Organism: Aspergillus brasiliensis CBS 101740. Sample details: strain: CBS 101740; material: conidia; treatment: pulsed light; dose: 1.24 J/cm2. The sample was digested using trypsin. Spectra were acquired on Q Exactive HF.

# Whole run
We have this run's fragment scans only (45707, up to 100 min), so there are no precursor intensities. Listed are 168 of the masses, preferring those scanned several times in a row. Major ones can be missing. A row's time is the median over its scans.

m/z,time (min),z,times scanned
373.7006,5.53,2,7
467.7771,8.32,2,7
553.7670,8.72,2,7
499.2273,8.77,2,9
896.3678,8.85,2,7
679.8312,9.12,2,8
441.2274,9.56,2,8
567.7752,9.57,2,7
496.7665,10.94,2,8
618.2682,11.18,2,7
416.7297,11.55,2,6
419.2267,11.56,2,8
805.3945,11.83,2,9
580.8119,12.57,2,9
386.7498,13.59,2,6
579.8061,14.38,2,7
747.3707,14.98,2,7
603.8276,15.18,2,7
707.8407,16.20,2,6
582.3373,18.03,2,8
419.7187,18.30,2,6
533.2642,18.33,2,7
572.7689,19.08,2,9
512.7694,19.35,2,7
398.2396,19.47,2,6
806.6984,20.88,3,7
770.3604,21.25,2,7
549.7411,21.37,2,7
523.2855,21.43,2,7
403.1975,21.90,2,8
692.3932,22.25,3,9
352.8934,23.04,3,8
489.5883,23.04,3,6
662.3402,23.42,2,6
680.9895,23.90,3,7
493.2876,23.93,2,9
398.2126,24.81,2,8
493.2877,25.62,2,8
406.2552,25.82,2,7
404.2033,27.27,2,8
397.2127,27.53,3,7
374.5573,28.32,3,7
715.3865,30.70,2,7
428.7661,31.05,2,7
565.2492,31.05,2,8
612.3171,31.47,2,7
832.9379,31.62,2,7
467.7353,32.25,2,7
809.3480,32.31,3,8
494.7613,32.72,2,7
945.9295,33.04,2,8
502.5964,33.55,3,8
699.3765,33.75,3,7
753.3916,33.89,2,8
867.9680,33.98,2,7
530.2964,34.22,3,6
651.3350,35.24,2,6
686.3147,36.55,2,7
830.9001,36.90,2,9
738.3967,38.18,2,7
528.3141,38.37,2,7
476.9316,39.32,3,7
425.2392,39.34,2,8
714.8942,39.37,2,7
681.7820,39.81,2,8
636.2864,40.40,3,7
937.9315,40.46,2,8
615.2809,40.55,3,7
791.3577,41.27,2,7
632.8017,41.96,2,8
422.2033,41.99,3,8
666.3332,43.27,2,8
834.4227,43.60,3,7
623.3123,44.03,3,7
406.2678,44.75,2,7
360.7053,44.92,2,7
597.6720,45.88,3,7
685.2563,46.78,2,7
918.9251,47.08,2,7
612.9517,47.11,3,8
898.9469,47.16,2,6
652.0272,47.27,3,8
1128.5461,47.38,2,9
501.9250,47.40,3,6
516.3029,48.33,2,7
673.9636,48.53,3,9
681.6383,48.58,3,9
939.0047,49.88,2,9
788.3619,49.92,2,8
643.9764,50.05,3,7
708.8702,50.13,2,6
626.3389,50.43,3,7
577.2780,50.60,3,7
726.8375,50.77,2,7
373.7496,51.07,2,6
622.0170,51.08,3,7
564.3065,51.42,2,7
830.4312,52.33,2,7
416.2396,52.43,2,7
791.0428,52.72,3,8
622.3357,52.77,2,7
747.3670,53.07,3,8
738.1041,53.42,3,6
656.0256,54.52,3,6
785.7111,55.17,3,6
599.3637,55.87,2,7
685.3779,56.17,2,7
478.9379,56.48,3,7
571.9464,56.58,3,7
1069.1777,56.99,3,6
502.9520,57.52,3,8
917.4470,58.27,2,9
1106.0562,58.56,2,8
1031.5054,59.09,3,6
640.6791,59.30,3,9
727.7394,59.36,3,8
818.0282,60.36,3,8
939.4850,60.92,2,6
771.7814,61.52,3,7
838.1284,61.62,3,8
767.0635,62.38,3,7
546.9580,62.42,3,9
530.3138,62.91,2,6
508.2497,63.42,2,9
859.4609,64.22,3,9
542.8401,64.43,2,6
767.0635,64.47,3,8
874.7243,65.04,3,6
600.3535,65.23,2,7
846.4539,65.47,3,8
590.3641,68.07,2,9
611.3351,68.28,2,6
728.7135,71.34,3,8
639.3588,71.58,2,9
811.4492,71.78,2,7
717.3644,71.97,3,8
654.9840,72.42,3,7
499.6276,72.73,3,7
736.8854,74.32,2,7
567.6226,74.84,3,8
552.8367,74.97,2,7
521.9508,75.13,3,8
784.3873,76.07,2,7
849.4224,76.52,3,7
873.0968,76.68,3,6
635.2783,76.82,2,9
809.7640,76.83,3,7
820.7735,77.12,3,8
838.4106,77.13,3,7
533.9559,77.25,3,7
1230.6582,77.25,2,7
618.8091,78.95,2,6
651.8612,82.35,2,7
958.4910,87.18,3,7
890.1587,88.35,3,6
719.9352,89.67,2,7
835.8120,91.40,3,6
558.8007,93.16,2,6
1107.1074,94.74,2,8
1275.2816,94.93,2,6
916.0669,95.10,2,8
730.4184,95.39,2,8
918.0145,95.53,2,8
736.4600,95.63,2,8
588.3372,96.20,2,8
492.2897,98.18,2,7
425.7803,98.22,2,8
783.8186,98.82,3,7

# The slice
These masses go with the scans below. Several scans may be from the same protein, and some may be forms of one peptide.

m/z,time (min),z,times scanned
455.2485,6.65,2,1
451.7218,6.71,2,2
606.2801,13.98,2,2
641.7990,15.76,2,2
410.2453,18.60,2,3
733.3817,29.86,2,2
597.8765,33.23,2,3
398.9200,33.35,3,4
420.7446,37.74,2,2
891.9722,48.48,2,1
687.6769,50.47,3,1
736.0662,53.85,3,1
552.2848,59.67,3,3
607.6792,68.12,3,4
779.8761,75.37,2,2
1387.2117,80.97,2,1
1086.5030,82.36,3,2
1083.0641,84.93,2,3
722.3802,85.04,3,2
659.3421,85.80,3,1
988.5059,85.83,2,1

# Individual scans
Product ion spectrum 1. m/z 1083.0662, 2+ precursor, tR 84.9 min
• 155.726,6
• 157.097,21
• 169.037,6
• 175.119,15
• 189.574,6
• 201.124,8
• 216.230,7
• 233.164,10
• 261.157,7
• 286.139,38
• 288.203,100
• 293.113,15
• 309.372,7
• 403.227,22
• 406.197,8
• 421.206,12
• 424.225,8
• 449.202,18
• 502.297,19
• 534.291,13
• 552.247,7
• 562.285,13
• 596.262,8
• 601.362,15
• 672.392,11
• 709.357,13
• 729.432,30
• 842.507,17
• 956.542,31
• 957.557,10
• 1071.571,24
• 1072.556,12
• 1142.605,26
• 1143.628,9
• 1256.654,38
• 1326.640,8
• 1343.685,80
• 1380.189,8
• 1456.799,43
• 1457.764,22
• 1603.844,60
First choice: GVEYIFLSNADNLGAVVDLR (99%)
Peak identities: 288.203: y2+; 1343.685: y13+; 1603.844: y15+; 1256.654: y12+; 286.139: b3+; 956.542: y9+; 729.432: y7+; 1142.605: y11+; 1071.571: y10+; 403.227: y3+; 157.097: b2+; 502.297: y4+; 449.202: b4+; 842.507: y8+; 601.362: y5+; 293.113: int. EY; 175.119: y1+; 534.291: a5+; 562.285: b5+; 709.357: b6+; 421.206: a4+; 672.392: y6+; 233.164: int. IF-CO; 424.225: int. YIF; 406.197: int. EYI; 201.124: int. LS; 1326.640: y13-NH3+; 261.157: int. IF

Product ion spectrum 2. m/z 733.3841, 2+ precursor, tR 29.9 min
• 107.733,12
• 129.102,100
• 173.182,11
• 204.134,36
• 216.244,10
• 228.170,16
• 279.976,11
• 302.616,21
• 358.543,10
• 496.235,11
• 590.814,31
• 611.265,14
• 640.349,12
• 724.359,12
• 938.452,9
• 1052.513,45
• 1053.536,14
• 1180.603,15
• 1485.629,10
First choice: ADVKGGTIIDYEGK (99%)
Peak identities: 129.102: y1-H2O+; 1052.513: y10+; 204.134: y2+; 590.814: y11++; 228.170: int. VK; 1180.603: y11+; 611.265: y5+; 640.349: y12++; 724.359: y6+; 496.235: y4+

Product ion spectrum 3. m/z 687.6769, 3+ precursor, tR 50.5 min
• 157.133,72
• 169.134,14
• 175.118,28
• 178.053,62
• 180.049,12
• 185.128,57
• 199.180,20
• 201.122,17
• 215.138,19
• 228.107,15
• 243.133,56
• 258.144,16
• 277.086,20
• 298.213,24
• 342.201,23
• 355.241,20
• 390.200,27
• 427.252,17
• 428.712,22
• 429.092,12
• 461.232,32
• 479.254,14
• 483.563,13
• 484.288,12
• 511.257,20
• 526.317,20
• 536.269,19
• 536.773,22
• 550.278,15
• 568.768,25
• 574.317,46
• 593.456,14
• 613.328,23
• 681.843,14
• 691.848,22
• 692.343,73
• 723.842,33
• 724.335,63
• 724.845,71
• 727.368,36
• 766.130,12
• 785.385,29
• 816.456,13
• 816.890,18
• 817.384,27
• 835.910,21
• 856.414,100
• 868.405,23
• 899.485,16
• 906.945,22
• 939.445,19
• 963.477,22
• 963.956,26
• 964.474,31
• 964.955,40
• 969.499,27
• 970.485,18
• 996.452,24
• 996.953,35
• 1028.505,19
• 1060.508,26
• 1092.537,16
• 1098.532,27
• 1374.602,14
First choice: RVVEENELEM[Oxidation]EIIANEK (99%)
Peak identities: 856.414: b7+; 724.845: y12++; 574.317: y5+; 727.368: b6+; 461.232: y4+; 1098.532: b9+; 969.499: b8+; 390.200: y3+; 298.213: int. IIA; 613.328: b5+; 428.712: b7++; 963.477: y8+; 355.241: b3+; 427.252: int. EIIA; 258.144: y2-H2O+; 1092.537: y9+; 899.485: y8-CH4SO+; 1374.602: b11+; 816.456: y7+; 484.288: b4+

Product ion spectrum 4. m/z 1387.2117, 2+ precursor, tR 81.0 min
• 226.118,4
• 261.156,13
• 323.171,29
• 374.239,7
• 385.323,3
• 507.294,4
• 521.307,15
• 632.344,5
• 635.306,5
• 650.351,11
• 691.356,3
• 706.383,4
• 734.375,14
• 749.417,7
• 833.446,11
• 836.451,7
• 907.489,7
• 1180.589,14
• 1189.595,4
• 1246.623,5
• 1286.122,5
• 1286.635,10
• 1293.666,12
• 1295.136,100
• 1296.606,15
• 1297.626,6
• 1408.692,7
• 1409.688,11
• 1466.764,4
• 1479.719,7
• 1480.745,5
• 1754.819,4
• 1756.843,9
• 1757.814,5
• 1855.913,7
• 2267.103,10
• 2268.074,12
First choice: IAPPQPSQVVNYADLGSEASVEFLNK (99%)
Peak identities: 1295.136: y24++; 323.171: int. PPQ; 521.307: y4+; 1180.589: y11+; 261.156: y2+; 1293.666: y12+; 1409.688: y13+ M+1; 650.351: y5+; 2267.103: y21+; 1286.635: y24-NH3++; 1756.843: y16+; 374.239: y3+; 836.451: y7+; 1479.719: y14+; 749.417: y6+; 1408.692: y13+; 907.489: y8+; 1855.913: y17+; 1480.745: b14+; 1286.122: y24-H2O++; 1246.623: y23++; 632.344: y5-H2O+; 507.294: b5+; 1189.595: y22-NH3++; 226.118: int. PQ

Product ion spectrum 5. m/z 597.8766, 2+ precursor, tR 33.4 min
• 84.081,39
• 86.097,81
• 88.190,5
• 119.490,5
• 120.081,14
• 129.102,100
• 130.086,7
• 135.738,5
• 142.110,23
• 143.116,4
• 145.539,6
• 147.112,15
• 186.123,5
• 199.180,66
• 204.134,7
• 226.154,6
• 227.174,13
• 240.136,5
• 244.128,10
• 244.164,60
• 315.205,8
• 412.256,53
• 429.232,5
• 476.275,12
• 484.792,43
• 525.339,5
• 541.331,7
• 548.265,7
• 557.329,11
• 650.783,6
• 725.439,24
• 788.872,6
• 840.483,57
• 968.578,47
First choice: IIKDSLLPAPK (99%)
Peak identities: 129.102: y1-H2O+; 86.097: imm(L/I); 199.180: a2+; 244.164: y2+; 840.483: y8+; 412.256: y4+; 968.578: y9+; 484.792: y9++; 84.081: imm(K-NH3); 147.112: y1+; 227.174: b2+; 476.275: y9-NH3++; 557.329: b5+; 244.128: int. KD; 315.205: y3+; 541.331: y10++; 130.086: y1-NH3+; 226.154: y2-H2O+; 525.339: y5+; 429.232: int. DSLL

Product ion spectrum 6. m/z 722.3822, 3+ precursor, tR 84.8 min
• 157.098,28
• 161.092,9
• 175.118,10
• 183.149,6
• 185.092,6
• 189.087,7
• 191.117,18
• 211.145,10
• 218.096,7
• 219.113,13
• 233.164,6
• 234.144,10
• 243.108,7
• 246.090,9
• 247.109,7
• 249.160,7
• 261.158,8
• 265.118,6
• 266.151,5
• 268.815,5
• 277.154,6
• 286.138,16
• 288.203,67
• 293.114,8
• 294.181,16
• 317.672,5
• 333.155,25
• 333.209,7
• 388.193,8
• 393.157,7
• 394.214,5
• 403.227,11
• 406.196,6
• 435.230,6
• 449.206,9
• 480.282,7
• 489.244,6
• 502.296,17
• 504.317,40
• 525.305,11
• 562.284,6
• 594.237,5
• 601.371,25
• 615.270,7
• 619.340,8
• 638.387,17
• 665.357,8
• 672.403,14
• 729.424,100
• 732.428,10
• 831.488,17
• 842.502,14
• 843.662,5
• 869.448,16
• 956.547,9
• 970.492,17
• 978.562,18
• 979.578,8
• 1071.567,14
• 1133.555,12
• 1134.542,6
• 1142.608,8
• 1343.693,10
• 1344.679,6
The same neutral mass as scan 1, at another charge and at about the same time. Shared peaks include scan 1's y5+, y6+, y7+, y8+, y9+, y10+, y11+ and y13+.
First choice: GVEYIFLSNADNLGAVVDLR (99%)
Peak identities: 729.424: y7+; 288.203: y2+; 157.098: b2+; 601.371: y5+; 502.296: y4+; 286.138: b3+; 672.403: y6+; 1071.567: y10+; 842.502: y8+; 403.227: y3+; 1343.693: y13+; 175.118: y1+; 956.547: y9+; 449.206: b4+; 261.158: int. IF; 293.114: int. EY; 1142.608: y11+; 249.160: int. YI-CO; 233.164: int. IF-CO; 265.118: int. EY-CO; 406.196: int. EYI; 562.284: b5+; 277.154: int. YI
Probably mixed in: AFNMFVLDPIFK, charge 2, m/z 721.38; its peaks: 219.113: b2+; 294.181: y2+; 333.155: b3+; 504.317: y4+; 619.340: y5+; 732.428: y6+; 978.562: y8+

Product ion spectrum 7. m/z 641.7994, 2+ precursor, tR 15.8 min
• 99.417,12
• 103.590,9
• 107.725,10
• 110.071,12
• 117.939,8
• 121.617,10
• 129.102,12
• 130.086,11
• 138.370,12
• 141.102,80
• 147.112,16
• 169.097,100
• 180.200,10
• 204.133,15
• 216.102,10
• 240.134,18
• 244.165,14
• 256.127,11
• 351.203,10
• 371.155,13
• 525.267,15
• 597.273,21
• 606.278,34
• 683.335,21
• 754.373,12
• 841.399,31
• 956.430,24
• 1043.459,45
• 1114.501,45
First choice: APASDSASASSFGK (99%)
Peak identities: 169.097: b2+; 141.102: a2+; 1114.501: y12+; 1043.459: y11+; 606.278: y13++; 841.399: y9+; 956.430: y10+; 597.273: y13-H2O++; 683.335: y7+; 240.134: b3+; 147.112: y1+; 525.267: y5+; 204.133: y2+; 371.155: int. PASD; 129.102: y1-H2O+; 754.373: y8+; 256.127: int. PAS; 130.086: y1-NH3+; 351.203: y3+

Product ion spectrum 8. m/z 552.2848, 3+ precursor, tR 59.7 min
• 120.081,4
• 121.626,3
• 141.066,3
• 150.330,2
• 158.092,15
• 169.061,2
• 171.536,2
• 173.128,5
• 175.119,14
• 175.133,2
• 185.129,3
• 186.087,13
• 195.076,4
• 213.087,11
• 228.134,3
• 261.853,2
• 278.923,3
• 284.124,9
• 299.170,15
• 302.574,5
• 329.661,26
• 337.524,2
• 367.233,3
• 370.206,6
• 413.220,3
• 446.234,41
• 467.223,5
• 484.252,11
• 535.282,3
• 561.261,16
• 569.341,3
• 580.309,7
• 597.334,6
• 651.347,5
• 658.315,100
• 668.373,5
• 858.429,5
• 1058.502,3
First choice: NALNALAETVPDAAER (99%)
Peak identities: 658.315: y6+; 446.234: y4+; 329.661: y6++; 561.261: y5+; 158.092: a2+; 299.170: b3+; 175.119: y1+; 186.087: b2+; 484.252: b5+; 213.087: int. PD; 284.124: int. PDA; 580.309: b6-NH3+; 370.206: int. ALNA; 597.334: b6+; 467.223: b5-NH3+; 858.429: y8+; 668.373: b7+; 651.347: b7-NH3+; 228.134: int. LN; 1058.502: y10+; 185.129: int. AL; 569.341: a6+; 169.061: b2-NH3+

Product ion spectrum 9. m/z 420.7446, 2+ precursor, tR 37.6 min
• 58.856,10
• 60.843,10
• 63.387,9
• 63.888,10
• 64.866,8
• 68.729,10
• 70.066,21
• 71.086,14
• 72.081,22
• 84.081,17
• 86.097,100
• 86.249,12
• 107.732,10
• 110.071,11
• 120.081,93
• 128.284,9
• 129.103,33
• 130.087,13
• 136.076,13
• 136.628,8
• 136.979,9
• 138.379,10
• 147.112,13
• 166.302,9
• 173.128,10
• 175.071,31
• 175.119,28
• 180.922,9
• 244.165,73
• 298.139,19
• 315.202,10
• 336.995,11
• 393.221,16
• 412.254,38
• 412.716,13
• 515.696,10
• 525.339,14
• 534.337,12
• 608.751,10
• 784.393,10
Compared with scan 5, this peptide measures about 354.26 Da lighter. The peaks in common include scan 5's y1+, y2+, y3+, y4+ and y5+.
First choice: DSLLPAPK (99%)
Peak identities: 86.097: imm(L/I); 244.165: y2+; 412.254: y4+; 129.103: y1-H2O+; 175.071: a2+; 70.066: imm(P); 298.139: b3-H2O+; 84.081: imm(K-NH3); 525.339: y5+; 147.112: y1+; 130.087: y1-NH3+; 315.202: y3+

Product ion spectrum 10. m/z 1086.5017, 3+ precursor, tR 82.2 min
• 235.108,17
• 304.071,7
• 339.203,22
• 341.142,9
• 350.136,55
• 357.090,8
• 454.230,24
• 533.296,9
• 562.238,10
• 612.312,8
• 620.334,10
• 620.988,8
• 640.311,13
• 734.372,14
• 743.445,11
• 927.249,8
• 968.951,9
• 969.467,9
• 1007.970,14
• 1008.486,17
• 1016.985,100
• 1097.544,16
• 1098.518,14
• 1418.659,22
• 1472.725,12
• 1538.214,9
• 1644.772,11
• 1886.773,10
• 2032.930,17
First choice: SFDAPLQDWYPPGHGDVFESLYNSGTLDK selected as M+2 (55%); alternatively SFDAPLQ[Deamidated]DWYPPGHGDVFESLYNSGTLDK selected as M+1 (35%)
Peak identities, assuming the first: 1016.985: y19++; 350.136: b3+; 454.230: int. PLQD; 339.203: int. PLQ; 2032.930: y19+; 235.108: b2+; 1008.486: y19-NH3++; 1097.544: y10+; 734.372: y7+; 1098.518: y20++; 1007.970: y19-H2O++; 640.311: int. PLQDW; 1472.725: y13+; 1644.772: y15+; 620.334: y6+; 533.296: y5+; 969.467: y26+++

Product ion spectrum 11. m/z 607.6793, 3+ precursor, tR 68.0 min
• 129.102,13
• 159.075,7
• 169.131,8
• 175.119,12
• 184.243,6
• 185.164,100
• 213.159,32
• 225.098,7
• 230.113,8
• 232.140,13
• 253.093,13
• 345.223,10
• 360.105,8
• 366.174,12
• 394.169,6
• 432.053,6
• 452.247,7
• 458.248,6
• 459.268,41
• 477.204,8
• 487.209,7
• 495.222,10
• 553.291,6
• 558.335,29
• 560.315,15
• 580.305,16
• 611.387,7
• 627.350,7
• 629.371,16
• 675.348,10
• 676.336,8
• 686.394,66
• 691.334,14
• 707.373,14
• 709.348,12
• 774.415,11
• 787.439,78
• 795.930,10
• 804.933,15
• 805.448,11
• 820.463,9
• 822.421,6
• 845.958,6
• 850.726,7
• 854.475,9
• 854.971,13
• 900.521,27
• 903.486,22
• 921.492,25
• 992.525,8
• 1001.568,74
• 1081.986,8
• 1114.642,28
First choice: IVELDHLTITGAVNLGR (99%)
Peak identities: 185.164: a2+; 787.439: y8+; 1001.568: y10+; 686.394: y7+; 459.268: y4+; 213.159: b2+; 558.335: y5+; 1114.642: y11+; 900.521: y9+; 921.492: b8+; 903.486: b8-H2O+; 629.371: y6+; 804.933: y15++; 707.373: b6+; 253.093: int. DH; 854.971: y16++ M+1; 232.140: y2+; 175.119: y1+; 366.174: int. LDH; 495.222: int. ELDH; 345.223: y3+; 795.930: y15-H2O++; 820.463: b7+; 854.475: y16++; 230.113: int. TGA; 452.247: b8-H2O++; 159.075: int. TG; 225.098: int. DH-CO; 845.958: y16-NH3++

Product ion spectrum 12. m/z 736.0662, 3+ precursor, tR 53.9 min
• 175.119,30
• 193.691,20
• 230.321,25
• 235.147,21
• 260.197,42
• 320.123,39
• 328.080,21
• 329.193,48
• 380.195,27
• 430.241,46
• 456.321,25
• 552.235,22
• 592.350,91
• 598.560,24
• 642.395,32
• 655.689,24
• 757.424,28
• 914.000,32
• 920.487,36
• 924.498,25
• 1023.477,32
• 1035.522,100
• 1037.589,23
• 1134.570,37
First choice: LEHGQLVMDPNRFGGVPVIK (60%)
Peak identities: 592.350: y11++; 260.197: y2+; 914.000: y17++; 1023.477: b9+; 380.195: b3+; 456.321: y4+

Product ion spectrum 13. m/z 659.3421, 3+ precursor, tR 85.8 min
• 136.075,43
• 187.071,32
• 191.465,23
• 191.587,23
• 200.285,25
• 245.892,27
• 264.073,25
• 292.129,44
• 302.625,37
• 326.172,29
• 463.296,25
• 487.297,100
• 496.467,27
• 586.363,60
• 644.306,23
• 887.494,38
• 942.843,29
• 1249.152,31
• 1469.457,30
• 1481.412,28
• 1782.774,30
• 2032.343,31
First choice: GEADQAIYQLETAVGAAIR (60%)
Peak identities: 487.297: y5+; 586.363: y6+; 136.075: imm(Y); 887.494: y9+; 187.071: b2+

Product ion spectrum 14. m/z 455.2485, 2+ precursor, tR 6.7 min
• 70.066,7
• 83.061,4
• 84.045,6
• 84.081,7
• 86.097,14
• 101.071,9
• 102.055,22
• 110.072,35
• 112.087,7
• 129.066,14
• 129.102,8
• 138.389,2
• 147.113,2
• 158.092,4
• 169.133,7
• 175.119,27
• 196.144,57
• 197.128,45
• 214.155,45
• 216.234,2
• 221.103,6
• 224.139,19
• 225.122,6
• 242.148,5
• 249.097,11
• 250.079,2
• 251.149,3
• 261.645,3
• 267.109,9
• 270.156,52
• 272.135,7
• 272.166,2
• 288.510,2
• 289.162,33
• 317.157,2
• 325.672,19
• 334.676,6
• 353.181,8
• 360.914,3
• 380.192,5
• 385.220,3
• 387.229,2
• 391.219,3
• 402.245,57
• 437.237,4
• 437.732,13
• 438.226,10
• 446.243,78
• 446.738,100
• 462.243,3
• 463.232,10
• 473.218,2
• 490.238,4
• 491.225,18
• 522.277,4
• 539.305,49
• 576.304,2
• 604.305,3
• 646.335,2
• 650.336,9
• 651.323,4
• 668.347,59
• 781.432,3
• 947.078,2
First choice: QIEHLNR (99%)
Peak identities: 446.738: precursor-NH3++; 446.243: precursor-H2O++; 668.347: y5+; 402.245: y3+; 270.156: y4++; 539.305: y4+; 214.155: a2+; 110.072: imm(H); 289.162: y2+; 175.119: y1+; 102.055: imm(E); 224.139: b2-H2O+; 325.672: y5-H2O++; 491.225: b4-NH3+; 86.097: imm(L/I); 249.097: int. EH-H2O; 101.071: a1+; 650.336: y5-H2O+; 267.109: int. EH; 353.181: b3-H2O+; 112.087: imm(R-NH3); 272.135: y2-NH3+; 334.676: y5++; 84.045: imm(E-H2O); 225.122: b2-NH3+; 242.148: b2+; 380.192: int. IEH; 522.277: y4-NH3+; 651.323: y5-NH3+; 158.092: y1-NH3+; 490.238: b4-H2O+; 391.219: y6++; 604.305: b5-NH3+; 261.645: y4-NH3++; 251.149: int. HL; 781.432: y6+; 385.220: y3-NH3+

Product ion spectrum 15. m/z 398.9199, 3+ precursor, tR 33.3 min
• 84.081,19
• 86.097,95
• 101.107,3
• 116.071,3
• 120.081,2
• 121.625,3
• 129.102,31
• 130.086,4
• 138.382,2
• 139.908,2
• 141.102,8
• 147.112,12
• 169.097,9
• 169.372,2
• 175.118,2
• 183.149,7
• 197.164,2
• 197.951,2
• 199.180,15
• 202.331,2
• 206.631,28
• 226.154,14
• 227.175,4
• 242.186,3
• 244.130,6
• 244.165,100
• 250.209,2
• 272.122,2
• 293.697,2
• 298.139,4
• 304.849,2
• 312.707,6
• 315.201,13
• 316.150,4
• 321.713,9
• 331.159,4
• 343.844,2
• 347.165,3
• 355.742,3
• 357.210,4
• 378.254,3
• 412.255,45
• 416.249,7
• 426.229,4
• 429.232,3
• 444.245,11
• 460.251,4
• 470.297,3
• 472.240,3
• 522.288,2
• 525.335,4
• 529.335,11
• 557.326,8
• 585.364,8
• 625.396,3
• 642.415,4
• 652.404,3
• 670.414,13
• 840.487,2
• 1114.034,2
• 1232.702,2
The same neutral mass as scan 5, in a different charge state and at about the same time. Shared peaks include that scan's b2+, b5+, y1+, y2+, y3+, y4+, y5+ and y8+.
First choice: IIKDSLLPAPK (99%)
Peak identities: 244.165: y2+; 86.097: imm(L/I); 412.255: y4+; 129.102: y1-H2O+; 206.631: y4++; 84.081: imm(K-NH3); 199.180: a2+; 226.154: y2-H2O+; 670.414: b6+; 315.201: y3+; 147.112: y1+; 529.335: a5+; 444.245: int. IKDS; 169.097: int. PA; 557.326: b5+; 141.102: int. PA-CO; 244.130: int. KD; 227.175: b2+; 130.086: y1-NH3+; 316.150: int. DSL; 298.139: int. DSL-H2O; 357.210: int. IKD; 331.159: int. KDS; 525.335: y5+; 642.415: a6+; 242.186: int. IK; 470.297: b4+; 652.404: b6-H2O+; 429.232: int. DSLL; 101.107: imm(K); 840.487: y8+

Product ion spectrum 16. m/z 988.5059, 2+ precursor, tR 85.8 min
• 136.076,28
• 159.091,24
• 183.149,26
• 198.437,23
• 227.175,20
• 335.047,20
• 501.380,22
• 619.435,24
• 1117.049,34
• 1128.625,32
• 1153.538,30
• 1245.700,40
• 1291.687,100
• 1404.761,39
First choice: GEADQAIYQLETAVGAAIR (60%)
Peak identities: 1291.687: y12+; 1404.761: y13+; 1128.625: y11+; 136.076: imm(Y)

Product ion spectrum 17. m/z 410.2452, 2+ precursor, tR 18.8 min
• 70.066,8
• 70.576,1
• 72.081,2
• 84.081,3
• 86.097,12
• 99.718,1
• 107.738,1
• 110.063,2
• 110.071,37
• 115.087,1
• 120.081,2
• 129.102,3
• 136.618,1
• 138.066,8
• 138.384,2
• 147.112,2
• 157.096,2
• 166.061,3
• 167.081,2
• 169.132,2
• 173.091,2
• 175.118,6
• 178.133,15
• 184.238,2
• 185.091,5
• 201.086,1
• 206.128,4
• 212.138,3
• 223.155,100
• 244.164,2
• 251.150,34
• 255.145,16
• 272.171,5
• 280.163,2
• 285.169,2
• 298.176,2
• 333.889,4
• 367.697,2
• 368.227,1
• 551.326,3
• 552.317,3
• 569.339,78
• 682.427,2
First choice: HIPSIPR (95%)
Peak identities: 223.155: a2+; 569.339: y5+; 110.071: imm(H); 251.150: b2+; 255.145: y2-NH3+; 86.097: imm(L/I); 70.066: imm(P); 175.118: y1+; 272.171: y2+; 185.091: int. PS; 551.326: y5-H2O+; 552.317: y5-NH3+; 280.163: int. IPS-H2O; 298.176: int. IPS; 285.169: y5++; 157.096: int. PS-CO; 682.427: y6+; 167.081: int. PS-H2O; 368.227: y3-NH3+

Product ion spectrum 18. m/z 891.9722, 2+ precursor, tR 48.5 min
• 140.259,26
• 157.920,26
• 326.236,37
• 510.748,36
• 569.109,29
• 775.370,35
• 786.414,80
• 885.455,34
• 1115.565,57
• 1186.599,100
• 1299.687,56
First choice: NALNALAETVPDAAERK (90%)
Peak identities: 1186.599: y11+; 786.414: y7+; 1115.565: y10+; 1299.687: y12+

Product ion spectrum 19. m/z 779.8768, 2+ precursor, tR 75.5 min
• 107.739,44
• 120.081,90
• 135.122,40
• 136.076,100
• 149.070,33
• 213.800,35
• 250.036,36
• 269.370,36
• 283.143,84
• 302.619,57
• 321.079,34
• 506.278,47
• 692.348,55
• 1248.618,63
First choice: YFNTNNIWMSLR (90%)
Peak identities: 136.076: imm(Y); 120.081: imm(F); 283.143: a2+; 1248.618: y10+; 692.348: y5+; 506.278: y4+

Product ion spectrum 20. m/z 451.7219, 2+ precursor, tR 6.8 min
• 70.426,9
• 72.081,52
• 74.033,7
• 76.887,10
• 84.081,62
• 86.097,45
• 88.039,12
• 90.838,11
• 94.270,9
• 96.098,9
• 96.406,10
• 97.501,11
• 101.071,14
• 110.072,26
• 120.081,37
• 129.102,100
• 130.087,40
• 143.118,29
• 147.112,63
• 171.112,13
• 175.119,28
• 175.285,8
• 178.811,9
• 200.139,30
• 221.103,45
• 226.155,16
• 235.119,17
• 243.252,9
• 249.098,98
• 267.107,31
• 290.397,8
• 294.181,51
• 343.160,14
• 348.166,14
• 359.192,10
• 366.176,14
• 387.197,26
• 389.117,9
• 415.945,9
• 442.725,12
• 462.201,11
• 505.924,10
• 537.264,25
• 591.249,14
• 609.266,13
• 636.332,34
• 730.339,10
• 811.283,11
First choice: EHVNEFK (99%)
Peak identities: 129.102: y1-H2O+; 249.098: b2-H2O+; 147.112: y1+; 84.081: imm(K-NH3); 72.081: imm(V); 294.181: y2+; 130.087: y1-NH3+; 120.081: imm(F); 636.332: y5+; 267.107: b2+; 110.072: imm(H); 387.197: y6++; 537.264: y4+; 343.160: int. VNE; 591.249: b5-H2O+; 366.176: b3+; 348.166: b3-H2O+; 609.266: b5+

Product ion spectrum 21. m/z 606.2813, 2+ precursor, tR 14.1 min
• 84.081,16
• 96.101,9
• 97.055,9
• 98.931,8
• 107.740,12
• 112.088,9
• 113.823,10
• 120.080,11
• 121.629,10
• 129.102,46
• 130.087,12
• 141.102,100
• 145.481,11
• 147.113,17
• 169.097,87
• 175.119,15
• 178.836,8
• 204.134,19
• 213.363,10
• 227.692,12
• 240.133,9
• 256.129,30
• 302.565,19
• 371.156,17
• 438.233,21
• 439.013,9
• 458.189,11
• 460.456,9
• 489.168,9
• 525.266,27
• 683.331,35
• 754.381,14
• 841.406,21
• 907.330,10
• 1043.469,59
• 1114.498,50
Compared with scan 7, the neutral mass is about 71.04 Da lighter. The peaks in common include scan 7's y1+, y2+, y5+, y7+, y8+, y9+, y11+ and y12+. Moved by the same mass: scan 7's b3+ to 169.097 (b2+ here).
First choice: PASDSASASSFGK (99%)
Peak identities: 141.102: a2+; 169.097: b2+; 1043.469: y11+; 1114.498: y12+; 129.102: y1-H2O+; 683.331: y7+; 256.129: b3+; 525.266: y5+; 438.233: y4+; 841.406: y9+; 204.134: y2+; 147.113: y1+; 371.156: b4+; 84.081: imm(K-NH3); 754.381: y8+; 130.087: y1-NH3+; 458.189: b5+; 120.080: imm(F)

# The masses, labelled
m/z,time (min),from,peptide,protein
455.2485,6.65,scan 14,QIEHLNR,UTP--glucose-1-phosphate uridylyltransferase (A0A1L9U4G0)
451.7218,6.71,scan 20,EHVNEFK,UTP--glucose-1-phosphate uridylyltransferase (A0A1L9U4G0)
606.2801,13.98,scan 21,PASDSASASSFGK,UTP--glucose-1-phosphate uridylyltransferase (A0A1L9U4G0)
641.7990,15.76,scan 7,APASDSASASSFGK,UTP--glucose-1-phosphate uridylyltransferase (A0A1L9U4G0)
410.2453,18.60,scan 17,HIPSIPR,UTP--glucose-1-phosphate uridylyltransferase (A0A1L9U4G0)
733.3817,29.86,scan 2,ADVKGGTIIDYEGK,UTP--glucose-1-phosphate uridylyltransferase (A0A1L9U4G0)
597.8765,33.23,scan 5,IIKDSLLPAPK,UTP--glucose-1-phosphate uridylyltransferase (A0A1L9U4G0)
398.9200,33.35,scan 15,IIKDSLLPAPK,UTP--glucose-1-phosphate uridylyltransferase (A0A1L9U4G0)
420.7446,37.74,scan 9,DSLLPAPK,UTP--glucose-1-phosphate uridylyltransferase (A0A1L9U4G0)
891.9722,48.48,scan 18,NALNALAETVPDAAERK,UTP--glucose-1-phosphate uridylyltransferase (A0A1L9U4G0)
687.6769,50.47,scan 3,RVVEENELEM[Oxidation]EIIANEK,UTP--glucose-1-phosphate uridylyltransferase (A0A1L9U4G0)
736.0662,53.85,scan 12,LEHGQLVMDPNRFGGVPVIK (uncertain),"UTP--glucose-1-phosphate uridylyltransferase (A0A1L9U4G0), if the peptide is right"
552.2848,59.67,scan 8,NALNALAETVPDAAER,UTP--glucose-1-phosphate uridylyltransferase (A0A1L9U4G0)
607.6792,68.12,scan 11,IVELDHLTITGAVNLGR,UTP--glucose-1-phosphate uridylyltransferase (A0A1L9U4G0)
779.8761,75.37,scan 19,YFNTNNIWMSLR,UTP--glucose-1-phosphate uridylyltransferase (A0A1L9U4G0)
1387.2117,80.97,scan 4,IAPPQPSQVVNYADLGSEASVEFLNK,UTP--glucose-1-phosphate uridylyltransferase (A0A1L9U4G0)
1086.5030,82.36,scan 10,SFDAPLQDWYPPGHGDVFESLYNSGTLDK selected as M+2 (uncertain),UTP--glucose-1-phosphate uridylyltransferase (A0A1L9U4G0)
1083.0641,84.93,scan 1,GVEYIFLSNADNLGAVVDLR,UTP--glucose-1-phosphate uridylyltransferase (A0A1L9U4G0)
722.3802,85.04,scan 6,GVEYIFLSNADNLGAVVDLR,UTP--glucose-1-phosphate uridylyltransferase (A0A1L9U4G0)
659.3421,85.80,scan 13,GEADQAIYQLETAVGAAIR (uncertain),"UTP--glucose-1-phosphate uridylyltransferase (A0A1L9U4G0), if the peptide is right"
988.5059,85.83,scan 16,GEADQAIYQLETAVGAAIR (uncertain),"UTP--glucose-1-phosphate uridylyltransferase (A0A1L9U4G0), if the peptide is right"

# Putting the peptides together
- Scans 1, 2, 3, 4, 5, 6, 7, 8, 9, 10, 11, 14, 15, 17, 18, 19, 20 and 21: 16 peptides of UTP--glucose-1-phosphate uridylyltransferase (ASPBRDRAFT_59659, A0A1L9U4G0). These scans cover residues 12-25, 50-66, 97-122, 160-166, 211-250, 255-274, 296-309, 321-327, 334-345, 349-365 and 458-481 of its 521 residues. Scans 12, 13 and 16 may belong here too.